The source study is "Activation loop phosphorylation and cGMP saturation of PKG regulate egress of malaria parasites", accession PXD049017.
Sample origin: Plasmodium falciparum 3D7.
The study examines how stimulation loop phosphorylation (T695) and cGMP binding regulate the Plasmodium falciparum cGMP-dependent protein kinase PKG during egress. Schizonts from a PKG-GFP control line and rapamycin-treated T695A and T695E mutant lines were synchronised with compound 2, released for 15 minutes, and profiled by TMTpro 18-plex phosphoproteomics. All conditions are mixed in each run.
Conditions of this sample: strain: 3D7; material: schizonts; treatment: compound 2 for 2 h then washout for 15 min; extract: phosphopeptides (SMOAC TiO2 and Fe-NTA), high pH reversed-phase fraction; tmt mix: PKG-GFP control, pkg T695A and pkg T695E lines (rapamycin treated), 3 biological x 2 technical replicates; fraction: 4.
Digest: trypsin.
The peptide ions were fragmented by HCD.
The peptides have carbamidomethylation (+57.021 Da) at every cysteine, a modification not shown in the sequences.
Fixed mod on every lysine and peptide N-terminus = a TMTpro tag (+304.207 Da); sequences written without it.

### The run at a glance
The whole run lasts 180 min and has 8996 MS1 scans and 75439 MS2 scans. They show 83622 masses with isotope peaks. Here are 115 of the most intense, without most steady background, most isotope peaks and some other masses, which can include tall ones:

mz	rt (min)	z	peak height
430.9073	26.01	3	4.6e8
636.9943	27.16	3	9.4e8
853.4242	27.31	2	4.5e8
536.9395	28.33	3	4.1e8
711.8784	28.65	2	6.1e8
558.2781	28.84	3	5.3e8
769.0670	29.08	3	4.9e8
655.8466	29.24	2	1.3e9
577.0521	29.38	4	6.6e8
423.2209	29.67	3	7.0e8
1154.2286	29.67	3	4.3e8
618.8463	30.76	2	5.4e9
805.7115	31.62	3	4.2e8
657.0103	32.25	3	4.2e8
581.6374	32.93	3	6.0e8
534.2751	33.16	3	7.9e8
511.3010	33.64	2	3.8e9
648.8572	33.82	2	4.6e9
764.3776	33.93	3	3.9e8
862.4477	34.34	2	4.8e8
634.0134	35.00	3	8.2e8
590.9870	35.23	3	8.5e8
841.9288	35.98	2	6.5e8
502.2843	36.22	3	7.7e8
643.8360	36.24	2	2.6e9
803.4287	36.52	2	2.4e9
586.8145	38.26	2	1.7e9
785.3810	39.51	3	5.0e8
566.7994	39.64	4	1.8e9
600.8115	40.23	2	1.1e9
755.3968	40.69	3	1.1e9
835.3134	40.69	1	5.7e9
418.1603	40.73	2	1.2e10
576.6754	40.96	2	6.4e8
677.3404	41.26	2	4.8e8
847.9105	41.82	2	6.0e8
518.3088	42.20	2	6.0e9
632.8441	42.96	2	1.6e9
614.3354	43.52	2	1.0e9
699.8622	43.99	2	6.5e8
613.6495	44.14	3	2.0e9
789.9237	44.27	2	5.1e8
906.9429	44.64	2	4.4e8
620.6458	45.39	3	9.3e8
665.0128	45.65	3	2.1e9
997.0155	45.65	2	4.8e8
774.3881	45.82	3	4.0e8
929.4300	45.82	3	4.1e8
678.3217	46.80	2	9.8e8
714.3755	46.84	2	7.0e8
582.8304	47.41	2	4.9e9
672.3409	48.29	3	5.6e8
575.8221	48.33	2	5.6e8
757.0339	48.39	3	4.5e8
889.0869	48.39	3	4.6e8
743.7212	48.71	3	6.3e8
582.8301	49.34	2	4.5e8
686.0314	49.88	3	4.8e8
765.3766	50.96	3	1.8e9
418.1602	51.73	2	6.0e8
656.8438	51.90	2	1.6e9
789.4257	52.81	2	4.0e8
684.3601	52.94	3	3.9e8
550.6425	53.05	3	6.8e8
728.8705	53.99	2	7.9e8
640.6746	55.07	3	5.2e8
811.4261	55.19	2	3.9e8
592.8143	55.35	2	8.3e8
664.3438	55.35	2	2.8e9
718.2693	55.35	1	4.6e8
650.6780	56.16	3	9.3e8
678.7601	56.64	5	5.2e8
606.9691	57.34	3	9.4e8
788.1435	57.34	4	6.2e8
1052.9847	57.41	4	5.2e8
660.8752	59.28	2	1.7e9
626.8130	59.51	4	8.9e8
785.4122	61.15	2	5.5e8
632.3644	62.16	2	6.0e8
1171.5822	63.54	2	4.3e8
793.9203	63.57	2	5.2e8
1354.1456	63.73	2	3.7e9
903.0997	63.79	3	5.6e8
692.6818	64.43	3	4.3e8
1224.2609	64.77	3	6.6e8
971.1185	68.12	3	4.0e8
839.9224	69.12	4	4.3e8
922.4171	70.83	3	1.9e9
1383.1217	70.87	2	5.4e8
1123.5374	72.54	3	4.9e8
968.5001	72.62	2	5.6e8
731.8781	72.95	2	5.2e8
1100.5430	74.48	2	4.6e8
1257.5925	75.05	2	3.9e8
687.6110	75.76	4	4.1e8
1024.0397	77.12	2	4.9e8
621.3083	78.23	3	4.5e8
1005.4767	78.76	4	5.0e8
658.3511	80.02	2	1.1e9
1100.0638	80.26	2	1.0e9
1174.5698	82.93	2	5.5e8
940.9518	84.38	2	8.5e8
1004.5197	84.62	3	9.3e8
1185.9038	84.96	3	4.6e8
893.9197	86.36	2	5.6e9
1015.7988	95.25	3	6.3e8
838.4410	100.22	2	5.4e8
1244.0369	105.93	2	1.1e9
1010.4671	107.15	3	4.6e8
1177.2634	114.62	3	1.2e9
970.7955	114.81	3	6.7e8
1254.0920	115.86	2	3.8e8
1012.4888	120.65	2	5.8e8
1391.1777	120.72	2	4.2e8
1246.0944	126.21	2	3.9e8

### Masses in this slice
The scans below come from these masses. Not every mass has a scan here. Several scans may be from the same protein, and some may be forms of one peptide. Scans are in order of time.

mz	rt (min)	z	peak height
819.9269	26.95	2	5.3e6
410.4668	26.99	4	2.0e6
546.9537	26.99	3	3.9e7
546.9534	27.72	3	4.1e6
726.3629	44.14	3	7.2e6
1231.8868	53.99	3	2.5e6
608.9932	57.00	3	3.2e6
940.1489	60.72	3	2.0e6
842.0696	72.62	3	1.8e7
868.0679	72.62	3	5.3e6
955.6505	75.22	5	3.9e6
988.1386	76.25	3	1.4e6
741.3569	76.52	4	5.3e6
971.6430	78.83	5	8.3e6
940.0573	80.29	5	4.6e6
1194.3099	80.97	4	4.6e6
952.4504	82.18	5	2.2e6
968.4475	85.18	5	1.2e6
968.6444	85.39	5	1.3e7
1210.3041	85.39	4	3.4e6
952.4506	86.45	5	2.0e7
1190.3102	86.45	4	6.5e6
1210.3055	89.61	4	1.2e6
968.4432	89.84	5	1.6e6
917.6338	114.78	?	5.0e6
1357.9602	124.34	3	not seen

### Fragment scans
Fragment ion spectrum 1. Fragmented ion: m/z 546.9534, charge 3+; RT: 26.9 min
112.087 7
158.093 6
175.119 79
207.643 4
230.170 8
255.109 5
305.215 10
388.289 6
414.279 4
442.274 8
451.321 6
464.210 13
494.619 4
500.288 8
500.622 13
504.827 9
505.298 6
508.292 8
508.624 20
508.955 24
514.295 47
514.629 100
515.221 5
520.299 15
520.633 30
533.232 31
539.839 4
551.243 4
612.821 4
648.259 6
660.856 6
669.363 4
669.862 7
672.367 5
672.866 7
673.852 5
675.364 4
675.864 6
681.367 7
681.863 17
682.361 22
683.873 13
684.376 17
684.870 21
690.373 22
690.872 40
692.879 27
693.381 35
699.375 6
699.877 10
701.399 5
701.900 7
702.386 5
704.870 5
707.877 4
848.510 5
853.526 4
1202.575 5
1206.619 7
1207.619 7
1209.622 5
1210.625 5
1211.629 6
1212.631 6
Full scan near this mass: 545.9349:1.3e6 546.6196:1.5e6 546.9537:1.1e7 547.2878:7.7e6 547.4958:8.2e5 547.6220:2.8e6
Best match: KRDS[Phospho]SSDR
P(correct): 95%
Competing matches: none close
Protein: High molecular weight rhoptry protein 3 (RhopH3, Q8I395) (or a close relative)
Assigned peaks:
ion	m/z
y1	175.12
y4	464.21
b3^2	504.83
b6^2	675.36
y1-17	158.09
y5-98	533.23
y6-98	648.26
b7-98^2	683.87
p-98^3	514.30
imm(R-17)	112.09
intact tag	305.22
b6^2 iso1	675.86
b7-98^2 iso1	684.38

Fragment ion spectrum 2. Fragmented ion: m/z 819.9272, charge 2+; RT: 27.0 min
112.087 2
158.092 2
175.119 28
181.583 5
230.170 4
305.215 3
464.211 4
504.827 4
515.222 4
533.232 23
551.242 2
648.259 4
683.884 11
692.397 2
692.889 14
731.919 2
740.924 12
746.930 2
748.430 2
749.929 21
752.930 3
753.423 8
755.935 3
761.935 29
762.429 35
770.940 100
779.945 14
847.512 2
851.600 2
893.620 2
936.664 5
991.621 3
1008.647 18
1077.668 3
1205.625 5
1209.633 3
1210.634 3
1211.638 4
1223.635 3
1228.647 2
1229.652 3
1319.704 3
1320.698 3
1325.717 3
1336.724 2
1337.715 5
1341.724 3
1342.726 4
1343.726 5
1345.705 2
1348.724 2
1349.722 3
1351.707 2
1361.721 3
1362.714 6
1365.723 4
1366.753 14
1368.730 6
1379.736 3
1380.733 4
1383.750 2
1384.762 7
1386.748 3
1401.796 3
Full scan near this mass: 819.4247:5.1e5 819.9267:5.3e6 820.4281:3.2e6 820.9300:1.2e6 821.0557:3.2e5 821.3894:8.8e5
Best match: KRDS[Phospho]SSDR
P(correct): 95%
Competing matches: none close
Protein: High molecular weight rhoptry protein 3 (RhopH3, Q8I395) (or a close relative)
Assigned peaks:
ion	m/z
y1	175.12
y4	464.21
b2	893.62
b3	1008.65
b6	1349.72
y1-17	158.09
y5-98	533.23
y6-98	648.26
b3-17	991.62
b4-98	1077.67
b7-98	1366.75
b7-98^2	683.88
p-98^2	770.94
imm(R-17)	112.09
intact tag	305.22

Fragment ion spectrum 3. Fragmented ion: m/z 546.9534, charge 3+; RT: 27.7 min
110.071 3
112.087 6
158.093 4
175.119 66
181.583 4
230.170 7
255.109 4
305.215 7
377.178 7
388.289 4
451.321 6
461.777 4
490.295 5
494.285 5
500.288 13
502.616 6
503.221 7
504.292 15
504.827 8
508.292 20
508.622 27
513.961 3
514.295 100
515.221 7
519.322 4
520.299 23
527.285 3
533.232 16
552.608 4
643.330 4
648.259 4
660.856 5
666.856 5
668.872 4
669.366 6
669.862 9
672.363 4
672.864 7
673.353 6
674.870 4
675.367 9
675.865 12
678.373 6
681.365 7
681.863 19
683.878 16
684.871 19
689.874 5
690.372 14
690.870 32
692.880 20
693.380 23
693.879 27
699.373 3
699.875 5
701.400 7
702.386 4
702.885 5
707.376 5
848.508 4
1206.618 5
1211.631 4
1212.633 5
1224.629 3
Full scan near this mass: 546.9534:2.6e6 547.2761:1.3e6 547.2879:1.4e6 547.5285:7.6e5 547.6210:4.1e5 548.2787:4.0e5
Same precursor as scan 1. A modification may sit on another residue here, which would move the fragments between the two sites. The peaks in common include scan 1's b3^2, b6^2 and y1.
Best match: KRDSS[Phospho]SDR
P(correct): 65%
Competing matches: KRDS[Phospho]SSDR (confidence 30%)
Protein: High molecular weight rhoptry protein 3 (RhopH3, Q8I395) (or a close relative)
Assigned peaks (first sequence):
ion	m/z
y1	175.12
y3	377.18
b3^2	504.83
b6^2	675.37
y1-17	158.09
y5-98	533.23
y6-98	648.26
b6-17^2	666.86
b7-98^2	683.88
p-98^3	514.30
imm(R-17)	112.09
intact tag	305.22
b6^2 iso1	675.87

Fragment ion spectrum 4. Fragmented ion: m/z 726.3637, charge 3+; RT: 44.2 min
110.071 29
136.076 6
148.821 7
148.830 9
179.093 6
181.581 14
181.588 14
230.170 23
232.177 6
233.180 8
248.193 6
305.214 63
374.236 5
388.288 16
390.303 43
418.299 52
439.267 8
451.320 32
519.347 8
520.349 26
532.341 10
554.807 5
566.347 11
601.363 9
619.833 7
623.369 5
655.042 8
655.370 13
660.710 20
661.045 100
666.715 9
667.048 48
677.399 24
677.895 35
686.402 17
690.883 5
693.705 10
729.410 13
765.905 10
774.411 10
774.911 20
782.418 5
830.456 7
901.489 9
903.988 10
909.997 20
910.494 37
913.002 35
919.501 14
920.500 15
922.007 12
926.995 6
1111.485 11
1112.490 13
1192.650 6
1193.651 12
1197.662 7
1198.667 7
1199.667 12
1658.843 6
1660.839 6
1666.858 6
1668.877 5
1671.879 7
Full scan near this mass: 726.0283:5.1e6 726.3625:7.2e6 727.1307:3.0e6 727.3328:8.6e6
Best match: unassigned

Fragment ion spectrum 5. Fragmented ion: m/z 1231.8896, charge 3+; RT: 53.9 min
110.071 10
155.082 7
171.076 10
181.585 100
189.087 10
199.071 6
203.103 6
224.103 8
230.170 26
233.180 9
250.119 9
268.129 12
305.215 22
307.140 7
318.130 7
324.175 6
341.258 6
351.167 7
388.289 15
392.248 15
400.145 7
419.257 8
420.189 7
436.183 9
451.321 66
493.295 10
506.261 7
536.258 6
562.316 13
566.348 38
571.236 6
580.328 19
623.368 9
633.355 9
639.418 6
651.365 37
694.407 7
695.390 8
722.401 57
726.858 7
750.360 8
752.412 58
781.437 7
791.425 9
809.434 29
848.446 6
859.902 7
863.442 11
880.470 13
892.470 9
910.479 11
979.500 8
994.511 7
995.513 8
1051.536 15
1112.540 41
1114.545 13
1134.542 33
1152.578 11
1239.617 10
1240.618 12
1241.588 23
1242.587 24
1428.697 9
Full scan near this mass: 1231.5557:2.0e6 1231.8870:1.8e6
Best match: STSAASTSDEIS[Phospho]GSEGPSTESTSTGNQGEDK via the M+1 peak
P(correct): 20%
Competing matches: STSAASTSDELS[Phospho]GSEGPSTESTSTGNQGEDK via the M+1 peak (confidence 20%); STSAASTSDEISGSEGPSTES[Phospho]TSTGNQGEDK via the M+1 peak (confidence 15%); STSAASTSDEISGS[Phospho]EGPSTESTSTGNQGEDK via the M+1 peak (confidence 15%)
Protein: High molecular weight rhoptry protein 3 (RhopH3, Q8I395) (or a close relative), if the peptide is right
Assigned peaks (first sequence):
ion	m/z
y1	451.32
y2	566.35
y3	695.39
y4	752.41
y5	880.47
y6	994.51
y7	1051.54
y8	1152.58
y9	1239.62
b1	392.25
b2	493.30
b3	580.33
b4	651.37
b5	722.40
b6	809.43
b7	910.48
b9	1112.54
b10	1241.59
y5-17	863.44
b3-18	562.32
b4-18	633.36
b6-18	791.43
b7-18	892.47
b8-18	979.50
a4	623.37
a5	694.41
a6	781.44
GP internal	155.08
TS-18 internal	171.08
TS internal	189.09
STE internal	318.13
intact tag	305.22
y6 iso1	995.51
y9 iso1	1240.62
b10 iso1	1242.59

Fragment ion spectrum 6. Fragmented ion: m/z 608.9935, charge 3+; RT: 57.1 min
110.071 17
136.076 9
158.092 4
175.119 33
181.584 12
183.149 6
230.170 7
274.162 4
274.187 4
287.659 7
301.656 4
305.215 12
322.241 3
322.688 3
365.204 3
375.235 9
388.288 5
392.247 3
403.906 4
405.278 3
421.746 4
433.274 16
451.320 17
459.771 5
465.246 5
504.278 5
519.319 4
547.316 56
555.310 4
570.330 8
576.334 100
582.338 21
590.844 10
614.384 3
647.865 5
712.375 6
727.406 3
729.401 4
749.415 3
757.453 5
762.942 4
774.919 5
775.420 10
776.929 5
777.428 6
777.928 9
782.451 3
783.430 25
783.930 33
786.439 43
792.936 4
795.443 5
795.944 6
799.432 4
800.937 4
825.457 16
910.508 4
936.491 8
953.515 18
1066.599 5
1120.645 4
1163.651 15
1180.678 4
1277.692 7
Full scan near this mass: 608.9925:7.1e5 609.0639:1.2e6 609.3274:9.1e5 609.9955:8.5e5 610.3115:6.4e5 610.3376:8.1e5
Best match: QNPLQLS[Phospho]RETVR
P(correct): 98%
Competing matches: none close
Protein: Nucleoporin NUP116/NSP116, putative (PF3D7_1473700, Q8IKA0)
Assigned peaks:
ion	m/z
y1	175.12
y2	274.19
y3	375.24
y4	504.28
b1	433.27
b2	547.32
b4	757.45
y1-17	158.09
y6-98	729.40
y6-98^2	365.20
y7-98^2	421.75
y10-98	1180.68
y10-98^2	590.84
y11-98^2	647.87
b10-98^2	727.41
a1	405.28
a2	519.32
p-98^3	576.33
intact tag	305.22

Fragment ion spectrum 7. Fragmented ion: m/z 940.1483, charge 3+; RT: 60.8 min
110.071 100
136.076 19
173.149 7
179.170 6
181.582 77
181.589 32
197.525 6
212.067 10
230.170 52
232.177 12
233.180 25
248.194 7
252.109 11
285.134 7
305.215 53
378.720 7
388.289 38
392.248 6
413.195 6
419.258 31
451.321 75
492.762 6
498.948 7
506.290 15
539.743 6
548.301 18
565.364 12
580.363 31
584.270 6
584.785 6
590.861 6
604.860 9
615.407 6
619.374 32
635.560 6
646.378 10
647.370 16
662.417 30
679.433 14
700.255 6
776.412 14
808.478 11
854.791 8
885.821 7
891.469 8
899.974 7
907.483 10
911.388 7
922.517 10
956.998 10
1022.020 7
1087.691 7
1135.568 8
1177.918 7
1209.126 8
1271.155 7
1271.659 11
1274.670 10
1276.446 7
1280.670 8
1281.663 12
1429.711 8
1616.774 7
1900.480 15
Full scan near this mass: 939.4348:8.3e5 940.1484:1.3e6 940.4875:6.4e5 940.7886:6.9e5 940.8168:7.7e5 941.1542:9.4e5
Best match: NEVEKT[Phospho]SYEQNEVEK
P(correct): 95%
Competing matches: none close
Protein: Nucleoporin NUP116/NSP116, putative (PF3D7_1473700, Q8IKA0)
Assigned peaks:
ion	m/z
y1	451.32
y2	580.36
y3	679.43
y4	808.48
y5	922.52
y9	1429.71
y11^2	1022.02
b1	419.26
b2	548.30
b3	647.37
b4	776.41
b5^2	604.86
b6-98^2	646.38
b10-98^2	899.97
b11-98^2	957.00
b14-98^2	1135.57
a3	619.37
p-98^3	907.48
imm(Y)	136.08
intact tag	305.22

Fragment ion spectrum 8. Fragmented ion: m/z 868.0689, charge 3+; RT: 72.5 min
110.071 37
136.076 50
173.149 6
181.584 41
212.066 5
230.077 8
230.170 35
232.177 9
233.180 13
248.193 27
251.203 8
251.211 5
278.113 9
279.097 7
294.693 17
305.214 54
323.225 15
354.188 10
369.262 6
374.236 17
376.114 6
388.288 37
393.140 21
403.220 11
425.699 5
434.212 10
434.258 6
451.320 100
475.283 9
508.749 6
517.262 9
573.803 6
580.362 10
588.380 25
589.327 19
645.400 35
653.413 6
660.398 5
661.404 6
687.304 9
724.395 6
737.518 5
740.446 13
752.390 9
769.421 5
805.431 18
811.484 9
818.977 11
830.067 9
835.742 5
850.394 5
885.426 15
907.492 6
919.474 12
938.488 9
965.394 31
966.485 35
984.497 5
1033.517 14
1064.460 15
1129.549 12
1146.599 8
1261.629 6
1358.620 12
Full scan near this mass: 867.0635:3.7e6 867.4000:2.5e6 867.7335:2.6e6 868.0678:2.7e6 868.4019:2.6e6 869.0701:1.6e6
Best match: S[Phospho]TNYDVYNDLNNCGHK
P(correct): 95%
Competing matches: ST[Phospho]NYDVYNDLNNCGHK (confidence 5%)
Protein: Nucleoporin NUP116/NSP116, putative (PF3D7_1473700, Q8IKA0)
Assigned peaks (first sequence):
ion	m/z
y1	451.32
y2	588.38
y2^2	294.69
y3	645.40
y4	805.43
y4^2	403.22
y5	919.47
y6	1033.52
y6^2	517.26
y7	1146.60
y7^2	573.80
y8	1261.63
b3	687.30
b5	965.39
b6	1064.46
y6-17^2	508.75
b2-98	475.28
b3-98	589.33
b4-98	752.39
b6-98	966.49
b7-98	1129.55
b9-98	1358.62
ND internal	230.08
NY internal	278.11
YD internal	279.10
NYD internal	393.14
imm(H)	110.07
imm(Y)	136.08
intact tag	305.21

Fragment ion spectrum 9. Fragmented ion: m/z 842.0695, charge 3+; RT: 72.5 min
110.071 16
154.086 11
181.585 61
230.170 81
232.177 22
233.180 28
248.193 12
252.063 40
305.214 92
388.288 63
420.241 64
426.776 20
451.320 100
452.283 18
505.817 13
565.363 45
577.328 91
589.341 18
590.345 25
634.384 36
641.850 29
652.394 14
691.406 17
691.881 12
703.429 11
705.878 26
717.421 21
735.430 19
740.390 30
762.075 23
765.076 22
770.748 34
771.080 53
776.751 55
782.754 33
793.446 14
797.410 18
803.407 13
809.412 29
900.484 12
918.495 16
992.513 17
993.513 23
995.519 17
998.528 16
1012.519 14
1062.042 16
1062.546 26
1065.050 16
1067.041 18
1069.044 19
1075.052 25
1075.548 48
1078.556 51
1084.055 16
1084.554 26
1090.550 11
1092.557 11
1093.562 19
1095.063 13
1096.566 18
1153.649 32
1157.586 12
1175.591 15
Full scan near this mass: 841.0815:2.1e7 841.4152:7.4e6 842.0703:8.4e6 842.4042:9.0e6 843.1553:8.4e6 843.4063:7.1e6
Best match: DKWDEQS[Phospho]NTS[Phospho]NK
P(correct): 60%
Competing matches: DKWDEQS[Phospho]NT[Phospho]SNK (confidence 40%)
Protein: Uncharacterized protein (PF3D7_1217400, Q8I5N4)
Assigned peaks (first sequence):
ion	m/z
y1	451.32
y2	565.36
b1	420.24
b2^2	426.78
b4	1153.65
b4^2	577.33
b5^2	641.85
b6^2	705.88
y3-98	634.38
y4-98	735.43
b7-98^2	740.39
b8-98^2	797.41
p-98^3	809.41
intact tag	305.21

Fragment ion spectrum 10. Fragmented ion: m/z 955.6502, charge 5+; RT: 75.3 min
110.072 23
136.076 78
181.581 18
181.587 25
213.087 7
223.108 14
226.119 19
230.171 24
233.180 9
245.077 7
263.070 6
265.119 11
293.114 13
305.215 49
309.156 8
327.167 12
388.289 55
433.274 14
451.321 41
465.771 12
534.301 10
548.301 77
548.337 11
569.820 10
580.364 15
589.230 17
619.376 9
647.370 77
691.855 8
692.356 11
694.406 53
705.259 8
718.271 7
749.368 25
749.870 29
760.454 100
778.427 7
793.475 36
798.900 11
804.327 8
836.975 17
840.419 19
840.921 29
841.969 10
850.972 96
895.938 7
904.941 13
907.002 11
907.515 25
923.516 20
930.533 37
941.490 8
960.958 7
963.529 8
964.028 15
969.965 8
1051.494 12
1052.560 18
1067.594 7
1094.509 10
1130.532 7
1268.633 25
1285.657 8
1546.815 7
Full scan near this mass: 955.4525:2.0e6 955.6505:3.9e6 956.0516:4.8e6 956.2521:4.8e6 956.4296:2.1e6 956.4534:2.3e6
Best match: QDVLYETDKPQTM[Oxidation]DEASYEET[Phospho]VDEDAHHVNEK
P(correct): 90%
Competing matches: none close
Protein: High molecular weight rhoptry protein 3 (RhopH3, Q8I395)
Assigned peaks:
ion	m/z
y1	451.32
y2	580.36
y3	694.41
y4	793.48
y5	930.53
y5^2	465.77
y6	1067.59
y6^2	534.30
y7^2	569.82
y9^2	691.86
y10^2	749.37
y11^2	798.90
b1	433.27
b2	548.30
b3	647.37
b4	760.45
b5	923.52
b6	1052.56
b8	1268.63
b9^2	850.97
b11^2	963.53
y12-98^2	840.42
y13-98^2	904.94
y16-98^2	1094.51
b9-18^2	841.97
a3	619.38
PQ internal	226.12
DE internal	245.08
M[Oxidation]D internal	263.07
YE-28 internal	265.12
YE internal	293.11
PQT-18 internal	309.16
PQT internal	327.17
DK internal	548.34
PQTM[Oxidation]D internal	589.23
PQTM[Oxidation]DE internal	718.27
ETDK internal	778.43
imm(H)	110.07
imm(Y)	136.08
intact tag	305.22
y9^2 iso1	692.36
y10^2 iso1	749.87
y12-98^2 iso1	840.92
b11^2 iso1	964.03

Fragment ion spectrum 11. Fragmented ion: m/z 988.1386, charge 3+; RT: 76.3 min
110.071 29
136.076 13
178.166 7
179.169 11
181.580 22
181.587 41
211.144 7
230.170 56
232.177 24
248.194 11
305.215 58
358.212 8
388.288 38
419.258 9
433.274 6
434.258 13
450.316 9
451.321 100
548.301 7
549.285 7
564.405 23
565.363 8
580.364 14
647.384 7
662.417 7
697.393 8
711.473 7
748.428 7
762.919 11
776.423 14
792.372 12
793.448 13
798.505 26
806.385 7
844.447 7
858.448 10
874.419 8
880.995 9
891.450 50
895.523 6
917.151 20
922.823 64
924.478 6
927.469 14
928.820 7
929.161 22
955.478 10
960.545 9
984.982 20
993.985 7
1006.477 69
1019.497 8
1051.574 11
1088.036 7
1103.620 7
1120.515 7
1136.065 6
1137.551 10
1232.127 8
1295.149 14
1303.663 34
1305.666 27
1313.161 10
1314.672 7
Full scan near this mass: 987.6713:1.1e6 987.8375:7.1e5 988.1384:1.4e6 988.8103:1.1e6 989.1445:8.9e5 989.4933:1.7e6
Best match: GREEDDNKYS[Phospho]S[Phospho]DSFIK
P(correct): 60%
Competing matches: GREEDDNKYSS[Phospho]DS[Phospho]FIK (confidence 20%); GREEDDNKYS[Phospho]SDS[Phospho]FIK (confidence 10%)
Protein: Nucleoporin NUP116/NSP116, putative (PF3D7_1473700, Q8IKA0)
Assigned peaks (first sequence):
ion	m/z
y1	451.32
y2	564.41
y3	711.47
y4	798.51
b3	647.38
b4	776.42
b5	891.45
b6	1006.48
b7	1120.52
b9^2	858.45
y5-18	895.52
b5-17	874.42
a4	748.43
p-98^3	955.48
imm(Y)	136.08
intact tag	305.22

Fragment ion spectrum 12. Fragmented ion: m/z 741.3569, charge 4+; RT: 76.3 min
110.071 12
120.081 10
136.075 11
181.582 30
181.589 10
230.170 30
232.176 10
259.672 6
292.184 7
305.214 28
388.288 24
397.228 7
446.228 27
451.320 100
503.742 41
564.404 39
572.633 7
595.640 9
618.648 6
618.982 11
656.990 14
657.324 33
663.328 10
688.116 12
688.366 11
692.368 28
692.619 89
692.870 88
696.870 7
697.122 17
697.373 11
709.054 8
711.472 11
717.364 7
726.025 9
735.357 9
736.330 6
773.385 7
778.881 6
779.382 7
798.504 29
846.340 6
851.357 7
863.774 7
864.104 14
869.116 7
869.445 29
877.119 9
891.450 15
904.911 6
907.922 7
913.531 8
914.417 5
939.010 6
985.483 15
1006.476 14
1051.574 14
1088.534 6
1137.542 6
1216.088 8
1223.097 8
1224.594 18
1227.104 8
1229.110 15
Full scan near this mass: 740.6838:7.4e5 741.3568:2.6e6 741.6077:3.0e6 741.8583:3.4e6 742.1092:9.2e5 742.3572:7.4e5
Best match: GREEDDNKYS[Phospho]S[Phospho]DSFIK
P(correct): 55%
Competing matches: GREEDDNKY[Phospho]SS[Phospho]DSFIK (confidence 25%); GREEDDNKY[Phospho]S[Phospho]SDSFIK (confidence 20%)
Protein: Nucleoporin NUP116/NSP116, putative (PF3D7_1473700, Q8IKA0)
Assigned peaks (first sequence):
ion	m/z
y1	451.32
y2	564.40
y3	711.47
y4	798.50
y5	913.53
b2^2	259.67
b5	891.45
b5^2	446.23
b6	1006.48
b6^2	503.74
b9^3	572.63
imm(F)	120.08
imm(Y)	136.08
intact tag	305.21

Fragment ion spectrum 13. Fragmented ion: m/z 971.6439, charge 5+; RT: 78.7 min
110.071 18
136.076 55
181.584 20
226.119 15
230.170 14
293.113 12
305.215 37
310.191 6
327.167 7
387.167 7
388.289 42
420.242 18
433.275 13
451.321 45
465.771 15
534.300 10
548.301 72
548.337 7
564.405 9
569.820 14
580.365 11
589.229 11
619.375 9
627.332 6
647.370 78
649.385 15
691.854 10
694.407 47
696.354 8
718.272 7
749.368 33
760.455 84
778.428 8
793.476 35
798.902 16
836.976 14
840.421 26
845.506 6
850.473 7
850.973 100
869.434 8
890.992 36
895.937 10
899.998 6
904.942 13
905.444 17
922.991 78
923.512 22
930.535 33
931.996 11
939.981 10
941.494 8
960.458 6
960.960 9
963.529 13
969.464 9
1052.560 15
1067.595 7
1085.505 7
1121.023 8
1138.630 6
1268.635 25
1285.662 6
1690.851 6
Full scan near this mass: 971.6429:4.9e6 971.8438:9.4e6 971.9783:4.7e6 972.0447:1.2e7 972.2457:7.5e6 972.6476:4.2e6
Compared with scan 10, this peptide measures about 79.97 Da heavier. Recurring here: that scan's y5, y5^2, y6, y6^2, y7^2, y9^2, y10^2 and y11^2.
Best match: QDVLYETDKPQTM[Oxidation]DEAS[Phospho]YEET[Phospho]VDEDAHHVNEK
P(correct): 65%
Competing matches: QDVLYETDKPQT[Phospho]M[Oxidation]DEASYEET[Phospho]VDEDAHHVNEK (confidence 25%); QDVLYETDKPQTM[Oxidation]DEASY[Phospho]EET[Phospho]VDEDAHHVNEK (confidence 10%)
Protein: High molecular weight rhoptry protein 3 (RhopH3, Q8I395)
Assigned peaks (first sequence):
ion	m/z
y1	451.32
y2	580.37
y3	694.41
y4	793.48
y5	930.54
y5^2	465.77
y6	1067.60
y6^2	534.30
y7	1138.63
y7^2	569.82
y8^2	627.33
y9^2	691.85
y10^2	749.37
y11^2	798.90
b1	433.28
b2	548.30
b3	647.37
b4	760.46
b5	923.51
b6	1052.56
b8	1268.64
b9^2	850.97
b11^2	963.53
y12-98^2	840.42
y13-98^2	904.94
y14-98^2	969.46
b10-17^2	890.99
a3	619.38
PQ internal	226.12
YE internal	293.11
PQT internal	327.17
DK internal	548.34
PQTM[Oxidation]D internal	589.23
TDK internal	649.39
PQTM[Oxidation]DE internal	718.27
ETDK internal	778.43
imm(H)	110.07
imm(Y)	136.08
intact tag	305.22
y13-98^2 iso1	905.44

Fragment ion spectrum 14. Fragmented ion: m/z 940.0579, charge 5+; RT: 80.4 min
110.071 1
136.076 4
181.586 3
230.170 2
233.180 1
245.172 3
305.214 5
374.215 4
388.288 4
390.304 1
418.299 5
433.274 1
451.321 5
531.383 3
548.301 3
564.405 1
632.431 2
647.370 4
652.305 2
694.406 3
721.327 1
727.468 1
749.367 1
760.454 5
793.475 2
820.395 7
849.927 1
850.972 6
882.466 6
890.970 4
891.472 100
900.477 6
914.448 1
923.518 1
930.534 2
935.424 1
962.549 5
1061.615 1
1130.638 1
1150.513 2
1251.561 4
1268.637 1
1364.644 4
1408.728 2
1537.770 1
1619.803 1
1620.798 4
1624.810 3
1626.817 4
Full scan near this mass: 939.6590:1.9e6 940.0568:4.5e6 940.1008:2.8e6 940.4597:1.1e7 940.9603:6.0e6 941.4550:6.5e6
Best match: QDVLYETDKPQTM[Oxidation]DEASYEETVDEDAHHVNEK via the M+2 peak
P(correct): 90%
Competing matches: none close
Protein: High molecular weight rhoptry protein 3 (RhopH3, Q8I395)
Assigned peaks:
ion	m/z
y1	451.32
y3	694.41
y4	793.48
y5	930.53
y10^2	749.37
b1	433.27
b2	548.30
b3	647.37
b4	760.45
b5	923.52
b8	1268.64
b9^2	850.97
imm(H)	110.07
imm(Y)	136.08
intact tag	305.21

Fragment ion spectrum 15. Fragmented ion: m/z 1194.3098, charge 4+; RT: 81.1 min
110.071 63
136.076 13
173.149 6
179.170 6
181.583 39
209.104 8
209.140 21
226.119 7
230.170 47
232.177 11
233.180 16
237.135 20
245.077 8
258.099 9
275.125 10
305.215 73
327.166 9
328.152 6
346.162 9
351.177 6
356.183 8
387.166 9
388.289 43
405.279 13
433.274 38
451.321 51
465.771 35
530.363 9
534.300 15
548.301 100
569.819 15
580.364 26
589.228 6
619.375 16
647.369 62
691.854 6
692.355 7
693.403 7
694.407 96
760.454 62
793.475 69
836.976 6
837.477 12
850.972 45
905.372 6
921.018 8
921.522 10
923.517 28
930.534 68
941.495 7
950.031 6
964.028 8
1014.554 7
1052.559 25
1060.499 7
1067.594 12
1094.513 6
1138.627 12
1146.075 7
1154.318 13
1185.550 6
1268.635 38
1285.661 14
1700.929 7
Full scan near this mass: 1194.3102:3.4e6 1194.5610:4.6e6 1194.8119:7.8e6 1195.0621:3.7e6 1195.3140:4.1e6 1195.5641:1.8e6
Best match: QDVLYETDKPQTM[Oxidation]DEAS[Phospho]YEETVDEDAHHVNEK
P(correct): 50%
Competing matches: QDVLYETDKPQTM[Oxidation]DEASYEET[Phospho]VDEDAHHVNEK (confidence 25%); QDVLYETDKPQT[Phospho]M[Oxidation]DEASYEETVDEDAHHVNEK (confidence 20%); QDVLYETDKPQTM[Oxidation]DEASY[Phospho]EETVDEDAHHVNEK (confidence 5%)
Protein: High molecular weight rhoptry protein 3 (RhopH3, Q8I395)
Assigned peaks (first sequence):
ion	m/z
y1	451.32
y2	580.36
y3	694.41
y4	793.48
y5	930.53
y5^2	465.77
y6	1067.59
y6^2	534.30
y7	1138.63
y7^2	569.82
y9^2	691.85
b1	433.27
b2	548.30
b3	647.37
b4	760.45
b5	923.52
b6	1052.56
b8	1268.64
b9	1700.93
b9^2	850.97
y16-98^2	1094.51
a1	405.28
a3	619.38
AH internal	209.10
HV-28 internal	209.14
PQ internal	226.12
HV internal	237.14
DE internal	245.08
HH internal	275.13
PQT internal	327.17
AHH internal	346.16
HVN internal	351.18
KP internal	530.36
PQTM[Oxidation]D internal	589.23
imm(H)	110.07
imm(Y)	136.08
intact tag	305.22
y9^2 iso1	692.36

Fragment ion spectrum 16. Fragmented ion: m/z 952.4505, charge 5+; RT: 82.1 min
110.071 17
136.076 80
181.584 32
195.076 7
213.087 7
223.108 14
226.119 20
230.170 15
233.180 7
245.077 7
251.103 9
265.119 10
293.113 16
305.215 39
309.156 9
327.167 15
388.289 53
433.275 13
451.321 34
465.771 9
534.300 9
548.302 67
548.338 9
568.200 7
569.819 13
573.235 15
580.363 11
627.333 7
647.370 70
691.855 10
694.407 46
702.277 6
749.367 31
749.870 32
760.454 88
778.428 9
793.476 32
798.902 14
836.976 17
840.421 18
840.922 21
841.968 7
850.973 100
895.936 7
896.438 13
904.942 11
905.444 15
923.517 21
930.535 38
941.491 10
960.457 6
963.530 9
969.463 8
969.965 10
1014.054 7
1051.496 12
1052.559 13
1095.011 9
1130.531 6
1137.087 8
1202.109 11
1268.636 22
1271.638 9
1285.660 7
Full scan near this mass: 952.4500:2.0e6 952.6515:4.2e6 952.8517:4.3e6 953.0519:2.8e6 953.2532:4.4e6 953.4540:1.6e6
Compared with scan 10, the neutral mass is about 16.00 Da lighter. The peaks in common include that scan's y4, y5, y5^2, y6^2, y7^2, y9^2, y10^2 and y11^2.
Best match: QDVLYETDKPQTMDEASYEET[Phospho]VDEDAHHVNEK
P(correct): 95%
Competing matches: none close
Protein: High molecular weight rhoptry protein 3 (RhopH3, Q8I395)
Assigned peaks:
ion	m/z
y1	451.32
y2	580.36
y3	694.41
y4	793.48
y5	930.54
y5^2	465.77
y6^2	534.30
y7^2	569.82
y8^2	627.33
y9^2	691.86
y10^2	749.37
y11^2	798.90
b1	433.28
b2	548.30
b3	647.37
b4	760.45
b5	923.52
b6	1052.56
b8	1268.64
b9^2	850.97
b11^2	963.53
b12^2	1014.05
b14^2	1137.09
y12-98^2	840.42
y13-98^2	904.94
y14-98^2	969.46
b9-18^2	841.97
b17-18^2	1271.64
SY-28 internal	223.11
PQ internal	226.12
DE internal	245.08
SY internal	251.10
YE-28 internal	265.12
YE internal	293.11
PQT-18 internal	309.16
PQT internal	327.17
DK internal	548.34
PQTMD internal	573.24
PQTMDE internal	702.28
ETDK internal	778.43
imm(H)	110.07
imm(Y)	136.08
intact tag	305.22
y10^2 iso1	749.87
y12-98^2 iso1	840.92
y13-98^2 iso1	905.44
y14-98^2 iso1	969.97

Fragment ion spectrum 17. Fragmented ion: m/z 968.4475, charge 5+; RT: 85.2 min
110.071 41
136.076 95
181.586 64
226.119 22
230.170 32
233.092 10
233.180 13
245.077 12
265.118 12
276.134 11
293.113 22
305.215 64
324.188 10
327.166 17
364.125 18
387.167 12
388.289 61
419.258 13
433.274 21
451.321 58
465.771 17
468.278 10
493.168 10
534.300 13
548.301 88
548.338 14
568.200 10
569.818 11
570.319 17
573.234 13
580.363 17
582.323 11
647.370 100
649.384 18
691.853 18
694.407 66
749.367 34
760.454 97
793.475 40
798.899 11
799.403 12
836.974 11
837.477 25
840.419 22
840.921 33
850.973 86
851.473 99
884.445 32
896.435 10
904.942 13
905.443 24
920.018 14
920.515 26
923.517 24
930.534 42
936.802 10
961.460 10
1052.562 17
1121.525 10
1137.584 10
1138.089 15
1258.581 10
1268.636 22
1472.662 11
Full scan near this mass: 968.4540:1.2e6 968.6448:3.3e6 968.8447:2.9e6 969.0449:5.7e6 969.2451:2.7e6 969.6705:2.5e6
Against scan 16, the neutral mass is about 79.98 Da heavier. Recurring here: scan 16's y4, y5, y5^2, y6^2, y7^2, y9^2, y10^2 and y11^2.
Best match: QDVLYETDKPQTMDEAS[Phospho]YEET[Phospho]VDEDAHHVNEK
P(correct): 55%
Competing matches: QDVLYETDKPQT[Phospho]MDEASYEET[Phospho]VDEDAHHVNEK (confidence 25%); QDVLYETDKPQTMDEASY[Phospho]EET[Phospho]VDEDAHHVNEK (confidence 15%)
Protein: High molecular weight rhoptry protein 3 (RhopH3, Q8I395)
Assigned peaks (first sequence):
ion	m/z
y1	451.32
y2	580.36
y3	694.41
y4	793.48
y5	930.53
y5^2	465.77
y6^2	534.30
y7^2	569.82
y9^2	691.85
y10^2	749.37
y11^2	798.90
b1	433.27
b2	548.30
b3	647.37
b4	760.45
b5	923.52
b6	1052.56
b8	1268.64
b9^2	850.97
y12-98^2	840.42
y13-98^2	904.94
PQ internal	226.12
DE internal	245.08
YE-28 internal	265.12
YE internal	293.11
PQT internal	327.17
DK internal	548.34
PQTMD internal	573.23
TDK internal	649.38
imm(H)	110.07
imm(Y)	136.08
intact tag	305.22
y11^2 iso1	799.40
y12-98^2 iso1	840.92
b9^2 iso1	851.47
y13-98^2 iso1	905.44

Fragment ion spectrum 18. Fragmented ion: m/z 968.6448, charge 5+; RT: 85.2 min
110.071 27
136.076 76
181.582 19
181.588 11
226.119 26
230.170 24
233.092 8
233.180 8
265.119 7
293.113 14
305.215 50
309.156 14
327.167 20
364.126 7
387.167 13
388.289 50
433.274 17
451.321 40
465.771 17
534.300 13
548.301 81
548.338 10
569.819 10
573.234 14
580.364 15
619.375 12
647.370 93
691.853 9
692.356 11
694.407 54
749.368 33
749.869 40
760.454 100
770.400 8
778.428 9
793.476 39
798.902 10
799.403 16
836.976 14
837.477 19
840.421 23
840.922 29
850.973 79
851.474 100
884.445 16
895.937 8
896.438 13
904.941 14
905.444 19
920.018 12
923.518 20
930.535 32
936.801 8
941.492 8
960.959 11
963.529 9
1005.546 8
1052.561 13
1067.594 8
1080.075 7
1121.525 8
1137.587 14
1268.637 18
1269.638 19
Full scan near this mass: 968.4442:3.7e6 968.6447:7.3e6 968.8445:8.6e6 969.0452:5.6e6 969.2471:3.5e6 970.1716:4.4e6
Best match: QDVLYETDKPQTMDEAS[Phospho]YEET[Phospho]VDEDAHHVNEK via the M+1 peak
P(correct): 60%
Competing matches: QDVLYETDKPQT[Phospho]MDEASYEET[Phospho]VDEDAHHVNEK via the M+1 peak (confidence 20%); QDVLYETDKPQTMDEASY[Phospho]EET[Phospho]VDEDAHHVNEK via the M+1 peak (confidence 15%)
Protein: High molecular weight rhoptry protein 3 (RhopH3, Q8I395)
Assigned peaks (first sequence):
ion	m/z
y1	451.32
y2	580.36
y3	694.41
y4	793.48
y5	930.54
y5^2	465.77
y6	1067.59
y6^2	534.30
y7^2	569.82
y9^2	691.85
y10^2	749.37
y11^2	798.90
b1	433.27
b2	548.30
b3	647.37
b4	760.45
b5	923.52
b6	1052.56
b8	1268.64
b9^2	850.97
b11^2	963.53
y12-98^2	840.42
y13-98^2	904.94
b12-17^2	1005.55
a3	619.38
PQ internal	226.12
YE-28 internal	265.12
YE internal	293.11
PQT-18 internal	309.16
PQT internal	327.17
DK internal	548.34
PQTMD internal	573.23
ETDK internal	778.43
imm(H)	110.07
imm(Y)	136.08
intact tag	305.22
y9^2 iso1	692.36
y10^2 iso1	749.87
y11^2 iso1	799.40
y12-98^2 iso1	840.92
b9^2 iso1	851.47
y13-98^2 iso1	905.44
b8 iso1	1269.64

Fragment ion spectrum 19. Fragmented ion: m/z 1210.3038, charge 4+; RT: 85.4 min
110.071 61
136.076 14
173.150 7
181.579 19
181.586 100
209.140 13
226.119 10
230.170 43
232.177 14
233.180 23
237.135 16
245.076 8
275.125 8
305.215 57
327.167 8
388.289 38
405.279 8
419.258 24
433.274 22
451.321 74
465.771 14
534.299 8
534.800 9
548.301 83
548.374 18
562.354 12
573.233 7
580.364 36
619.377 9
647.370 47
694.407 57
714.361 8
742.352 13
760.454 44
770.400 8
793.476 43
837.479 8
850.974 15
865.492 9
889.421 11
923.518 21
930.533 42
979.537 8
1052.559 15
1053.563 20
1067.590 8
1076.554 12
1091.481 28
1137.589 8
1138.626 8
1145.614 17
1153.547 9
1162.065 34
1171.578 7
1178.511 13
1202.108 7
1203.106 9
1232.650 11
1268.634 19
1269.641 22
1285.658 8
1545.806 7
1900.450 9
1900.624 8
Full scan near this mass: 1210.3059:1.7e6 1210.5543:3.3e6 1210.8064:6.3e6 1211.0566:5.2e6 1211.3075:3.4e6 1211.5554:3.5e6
Best match: QDVLYETDKPQTMDEAS[Phospho]YEET[Phospho]VDEDAHHVNEK
P(correct): 25%
Competing matches: QDVLYETDKPQT[Phospho]MDEAS[Phospho]YEETVDEDAHHVNEK (confidence 25%); QDVLYETDKPQTMDEAS[Phospho]Y[Phospho]EETVDEDAHHVNEK (confidence 15%); QDVLYETDKPQT[Phospho]MDEASYEET[Phospho]VDEDAHHVNEK (confidence 10%)
Protein: High molecular weight rhoptry protein 3 (RhopH3, Q8I395), if the peptide is right
Assigned peaks (first sequence):
ion	m/z
y1	451.32
y2	580.36
y3	694.41
y4	793.48
y5	930.53
y5^2	465.77
y6	1067.59
y6^2	534.30
y7	1138.63
b1	433.27
b2	548.30
b3	647.37
b4	760.45
b5	923.52
b6	1052.56
b8	1268.63
b9^2	850.97
y2-18	562.35
a1	405.28
a3	619.38
HV-28 internal	209.14
PQ internal	226.12
HV internal	237.14
DE internal	245.08
HH internal	275.13
PQT internal	327.17
PQTMD internal	573.23
imm(H)	110.07
imm(Y)	136.08
intact tag	305.22
y6^2 iso1	534.80
b6 iso1	1053.56
b8 iso1	1269.64

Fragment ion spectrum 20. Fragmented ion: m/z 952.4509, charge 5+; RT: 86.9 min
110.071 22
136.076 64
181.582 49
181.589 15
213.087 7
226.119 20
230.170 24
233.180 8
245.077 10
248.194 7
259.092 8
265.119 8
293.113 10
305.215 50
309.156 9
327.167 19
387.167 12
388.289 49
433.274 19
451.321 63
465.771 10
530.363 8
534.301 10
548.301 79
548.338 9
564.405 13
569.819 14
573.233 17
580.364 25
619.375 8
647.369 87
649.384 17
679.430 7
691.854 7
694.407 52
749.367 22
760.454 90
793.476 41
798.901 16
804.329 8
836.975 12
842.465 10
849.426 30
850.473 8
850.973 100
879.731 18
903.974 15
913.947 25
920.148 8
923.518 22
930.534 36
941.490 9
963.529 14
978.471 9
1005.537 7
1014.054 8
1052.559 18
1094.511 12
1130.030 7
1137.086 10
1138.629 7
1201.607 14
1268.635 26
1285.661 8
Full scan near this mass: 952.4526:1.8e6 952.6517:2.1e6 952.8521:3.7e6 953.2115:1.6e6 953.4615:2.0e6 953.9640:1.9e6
Same precursor as scan 16, but 5 min later. A modification may sit on another residue here, which would move the fragments between the two sites. Recurring here: scan 16's y4, y5, y5^2, y6^2, y7^2, y9^2, y10^2 and y11^2.
Best match: QDVLYETDKPQTMDEAS[Phospho]YEETVDEDAHHVNEK
P(correct): 90%
Competing matches: QDVLYETDKPQTMDEASY[Phospho]EETVDEDAHHVNEK (confidence 10%)
Protein: High molecular weight rhoptry protein 3 (RhopH3, Q8I395)
Assigned peaks (first sequence):
ion	m/z
y1	451.32
y2	580.36
y3	694.41
y4	793.48
y5	930.53
y5^2	465.77
y6^2	534.30
y7	1138.63
y7^2	569.82
y9^2	691.85
y10^2	749.37
y11^2	798.90
y12^2	849.43
y13^2	913.95
y14^2	978.47
b1	433.27
b2	548.30
b3	647.37
b4	760.45
b5	923.52
b6	1052.56
b8	1268.64
b9^2	850.97
b11^2	963.53
b12^2	1014.05
b14^2	1137.09
b15^2	1201.61
y16-98^2	1094.51
y17-98^2	1130.03
b9-17^2	842.47
b12-17^2	1005.54
a3	619.38
PQ internal	226.12
DE internal	245.08
EE internal	259.09
YE-28 internal	265.12
YE internal	293.11
PQT-18 internal	309.16
PQT internal	327.17
KP internal	530.36
DK internal	548.34
PQTMD internal	573.23
TDK internal	649.38
imm(H)	110.07
imm(Y)	136.08
intact tag	305.22

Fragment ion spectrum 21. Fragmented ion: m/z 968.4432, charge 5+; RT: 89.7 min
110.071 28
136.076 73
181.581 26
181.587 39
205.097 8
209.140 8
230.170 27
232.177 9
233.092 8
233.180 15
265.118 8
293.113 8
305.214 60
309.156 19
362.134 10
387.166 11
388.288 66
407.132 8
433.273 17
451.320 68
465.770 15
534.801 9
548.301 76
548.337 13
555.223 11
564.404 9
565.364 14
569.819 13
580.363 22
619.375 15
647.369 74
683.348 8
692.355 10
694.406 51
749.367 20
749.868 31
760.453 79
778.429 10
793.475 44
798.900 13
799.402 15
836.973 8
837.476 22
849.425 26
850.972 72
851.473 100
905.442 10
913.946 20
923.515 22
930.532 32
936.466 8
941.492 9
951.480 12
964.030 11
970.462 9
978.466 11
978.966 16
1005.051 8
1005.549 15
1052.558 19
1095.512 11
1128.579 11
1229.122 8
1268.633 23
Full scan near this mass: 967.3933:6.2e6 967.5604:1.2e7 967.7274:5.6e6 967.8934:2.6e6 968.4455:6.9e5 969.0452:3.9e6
Against scan 20, the neutral mass is about 79.96 Da heavier. The peaks in common include scan 20's y5, y5^2, y7^2, y10^2, y11^2, y12^2, y13^2 and y14^2.
Best match: QDVLYETDKPQT[Phospho]MDEAS[Phospho]YEETVDEDAHHVNEK
P(correct): 75%
Competing matches: QDVLYETDKPQT[Phospho]MDEASY[Phospho]EETVDEDAHHVNEK (confidence 10%); QDVLYETDKPQTMDEAS[Phospho]Y[Phospho]EETVDEDAHHVNEK (confidence 10%)
Protein: High molecular weight rhoptry protein 3 (RhopH3, Q8I395)
Assigned peaks (first sequence):
ion	m/z
y1	451.32
y2	580.36
y3	694.41
y4	793.48
y5	930.53
y5^2	465.77
y7^2	569.82
y10^2	749.37
y11^2	798.90
y12^2	849.43
y13^2	913.95
y14^2	978.47
b1	433.27
b2	548.30
b3	647.37
b4	760.45
b5	923.52
b6	1052.56
b8	1268.63
b9^2	850.97
b12-98^2	1005.05
a3	619.38
YE-28 internal	265.12
YE internal	293.11
PQT[Phospho] internal	407.13
DK internal	548.34
ETDK internal	778.43
imm(H)	110.07
imm(Y)	136.08
intact tag	305.21
y10^2 iso1	749.87
y11^2 iso1	799.40
b9^2 iso1	851.47
y14^2 iso1	978.97
b12-98^2 iso1	1005.55

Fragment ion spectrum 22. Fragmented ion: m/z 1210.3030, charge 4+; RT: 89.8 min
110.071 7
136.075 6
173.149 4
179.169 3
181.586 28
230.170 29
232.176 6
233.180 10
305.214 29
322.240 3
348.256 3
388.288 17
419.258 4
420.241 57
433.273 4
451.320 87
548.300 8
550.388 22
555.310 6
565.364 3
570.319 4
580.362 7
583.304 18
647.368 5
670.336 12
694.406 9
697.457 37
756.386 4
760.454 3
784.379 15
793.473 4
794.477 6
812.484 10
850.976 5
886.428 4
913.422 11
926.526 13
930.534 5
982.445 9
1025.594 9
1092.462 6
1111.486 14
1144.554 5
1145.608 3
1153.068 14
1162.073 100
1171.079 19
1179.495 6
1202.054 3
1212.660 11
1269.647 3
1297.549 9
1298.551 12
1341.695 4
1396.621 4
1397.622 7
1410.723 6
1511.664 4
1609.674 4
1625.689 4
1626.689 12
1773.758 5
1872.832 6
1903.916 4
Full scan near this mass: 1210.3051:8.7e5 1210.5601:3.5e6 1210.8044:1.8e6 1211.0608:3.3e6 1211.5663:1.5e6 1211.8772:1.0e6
Best match: QDVLYETDKPQT[Phospho]MDEAS[Phospho]YEETVDEDAHHVNEK
P(correct): 10%
Competing matches: QDVLYETDKPQTMDEAS[Phospho]YEET[Phospho]VDEDAHHVNEK (confidence 10%); QDVLY[Phospho]ETDKPQTMDEAS[Phospho]YEETVDEDAHHVNEK (confidence 10%); QDVLYETDKPQTMDEAS[Phospho]Y[Phospho]EETVDEDAHHVNEK (confidence 10%)
Protein: High molecular weight rhoptry protein 3 (RhopH3, Q8I395), if the peptide is right
Assigned peaks (first sequence):
ion	m/z
y1	451.32
y2	580.36
y3	694.41
y4	793.47
y5	930.53
b1	433.27
b2	548.30
b3	647.37
b4	760.45
b9^2	850.98
imm(H)	110.07
imm(Y)	136.08
intact tag	305.21

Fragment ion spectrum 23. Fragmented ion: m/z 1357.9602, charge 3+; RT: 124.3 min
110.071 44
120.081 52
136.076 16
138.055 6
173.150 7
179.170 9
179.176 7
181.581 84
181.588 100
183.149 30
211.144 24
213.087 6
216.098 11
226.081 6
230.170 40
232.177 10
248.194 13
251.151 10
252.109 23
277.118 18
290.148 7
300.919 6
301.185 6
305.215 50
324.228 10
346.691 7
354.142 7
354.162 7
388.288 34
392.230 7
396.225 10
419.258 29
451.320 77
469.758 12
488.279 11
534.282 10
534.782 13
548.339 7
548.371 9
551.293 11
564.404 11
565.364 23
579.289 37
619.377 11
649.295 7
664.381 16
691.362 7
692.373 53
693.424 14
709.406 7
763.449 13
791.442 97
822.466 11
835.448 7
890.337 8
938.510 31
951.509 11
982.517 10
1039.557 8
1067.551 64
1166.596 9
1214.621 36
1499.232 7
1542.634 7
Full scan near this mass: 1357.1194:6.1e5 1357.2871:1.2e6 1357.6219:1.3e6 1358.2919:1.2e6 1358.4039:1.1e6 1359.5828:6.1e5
Best match: NCLVFEFPIIHNTEEDS[Phospho]TEEDNTEEQNK via the M+2 peak
P(correct): 45%
Competing matches: NCLVFEFPIIHNT[Phospho]EEDSTEEDNTEEQNK via the M+2 peak (confidence 25%); NCLVFEFPIIHNTEEDST[Phospho]EEDNTEEQNK via the M+2 peak (confidence 20%)
Protein: Nucleoporin NUP116/NSP116, putative (PF3D7_1473700, Q8IKA0)
Assigned peaks (first sequence):
ion	m/z
y1	451.32
y2	565.36
y3	693.42
y4	822.47
y5	951.51
y7	1166.60
b1	419.26
b2	579.29
b3	692.37
b4	791.44
b5	938.51
b6	1067.55
b7	1214.62
y2-17	548.34
a2	551.29
a3	664.38
a4	763.45
a6	1039.56
PI-28 internal	183.15
PI internal	211.14
NT internal	216.10
IH internal	251.15
HN internal	252.11
FE internal	277.12
PII internal	324.23
imm(H)	110.07
imm(F)	120.08
intact tag	305.22

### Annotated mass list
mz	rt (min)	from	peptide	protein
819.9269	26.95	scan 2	KRDS[Phospho]SSDR	RhopH3 (or a close relative)
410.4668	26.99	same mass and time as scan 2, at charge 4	KRDS[Phospho]SSDR	RhopH3 (or a close relative)
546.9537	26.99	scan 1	KRDS[Phospho]SSDR	RhopH3 (or a close relative)
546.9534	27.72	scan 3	KRDSS[Phospho]SDR (site uncertain)	RhopH3 (or a close relative)
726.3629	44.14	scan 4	unknown	-
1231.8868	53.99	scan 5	STSAASTSDEIS[Phospho]GSEGPSTESTSTGNQGEDK via the M+1 peak (only a guess)	RhopH3 (or a close relative), if the peptide is right
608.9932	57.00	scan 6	QNPLQLS[Phospho]RETVR	Nucleoporin NUP116/NSP116, putative (Q8IKA0)
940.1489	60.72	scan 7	NEVEKT[Phospho]SYEQNEVEK	Nucleoporin NUP116/NSP116, putative (Q8IKA0)
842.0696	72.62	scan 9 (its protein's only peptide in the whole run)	DKWDEQS[Phospho]NTS[Phospho]NK (site uncertain)	Uncharacterized protein (Q8I5N4) (rests on one peptide)
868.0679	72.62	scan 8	S[Phospho]TNYDVYNDLNNCGHK (site uncertain)	Nucleoporin NUP116/NSP116, putative (Q8IKA0)
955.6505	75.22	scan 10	QDVLYETDKPQTM[Oxidation]DEASYEET[Phospho]VDEDAHHVNEK	RhopH3
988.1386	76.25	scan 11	GREEDDNKYS[Phospho]S[Phospho]DSFIK (site uncertain)	Nucleoporin NUP116/NSP116, putative (Q8IKA0)
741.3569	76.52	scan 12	GREEDDNKYS[Phospho]S[Phospho]DSFIK (site uncertain)	Nucleoporin NUP116/NSP116, putative (Q8IKA0)
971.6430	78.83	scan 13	QDVLYETDKPQTM[Oxidation]DEAS[Phospho]YEET[Phospho]VDEDAHHVNEK (site uncertain)	RhopH3
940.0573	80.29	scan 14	QDVLYETDKPQTM[Oxidation]DEASYEETVDEDAHHVNEK via the M+2 peak	RhopH3
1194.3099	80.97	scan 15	QDVLYETDKPQTM[Oxidation]DEAS[Phospho]YEETVDEDAHHVNEK (site uncertain)	RhopH3
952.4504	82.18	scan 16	QDVLYETDKPQTMDEASYEET[Phospho]VDEDAHHVNEK	RhopH3
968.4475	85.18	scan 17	QDVLYETDKPQTMDEAS[Phospho]YEET[Phospho]VDEDAHHVNEK (site uncertain)	RhopH3
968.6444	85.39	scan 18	QDVLYETDKPQTMDEAS[Phospho]YEET[Phospho]VDEDAHHVNEK via the M+1 peak (site uncertain)	RhopH3
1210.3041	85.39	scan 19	QDVLYETDKPQTMDEAS[Phospho]YEET[Phospho]VDEDAHHVNEK (only a guess)	RhopH3, if the peptide is right
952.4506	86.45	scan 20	QDVLYETDKPQTMDEAS[Phospho]YEETVDEDAHHVNEK (site uncertain)	RhopH3
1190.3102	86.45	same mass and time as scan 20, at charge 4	QDVLYETDKPQTMDEAS[Phospho]YEETVDEDAHHVNEK (site uncertain)	RhopH3
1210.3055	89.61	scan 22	QDVLYETDKPQT[Phospho]MDEAS[Phospho]YEETVDEDAHHVNEK (only a guess)	RhopH3, if the peptide is right
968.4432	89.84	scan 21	QDVLYETDKPQT[Phospho]MDEAS[Phospho]YEETVDEDAHHVNEK (site uncertain)	RhopH3
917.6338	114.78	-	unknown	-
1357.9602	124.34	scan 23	NCLVFEFPIIHNTEEDS[Phospho]TEEDNTEEQNK via the M+2 peak (site uncertain)	Nucleoporin NUP116/NSP116, putative (Q8IKA0)

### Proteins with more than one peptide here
- Scans 1, 2, 3, 10, 13, 14, 15, 16, 17, 18, 20 and 21: 2 peptides of High molecular weight rhoptry protein 3 (RhopH3, Q8I395). These scans cover residues 720-751 and 875-882 of its 897 residues. 1 of the peptides could also come from a close relative. Scans 5, 19 and 22 may belong here too.
- Scans 6, 7, 8, 11, 12 and 23: 5 peptides of Nucleoporin NUP116/NSP116, putative (PF3D7_1473700, Q8IKA0). These scans cover residues 202-229, 316-327, 926-940, 974-989 and 1058-1073 of its 1253 residues.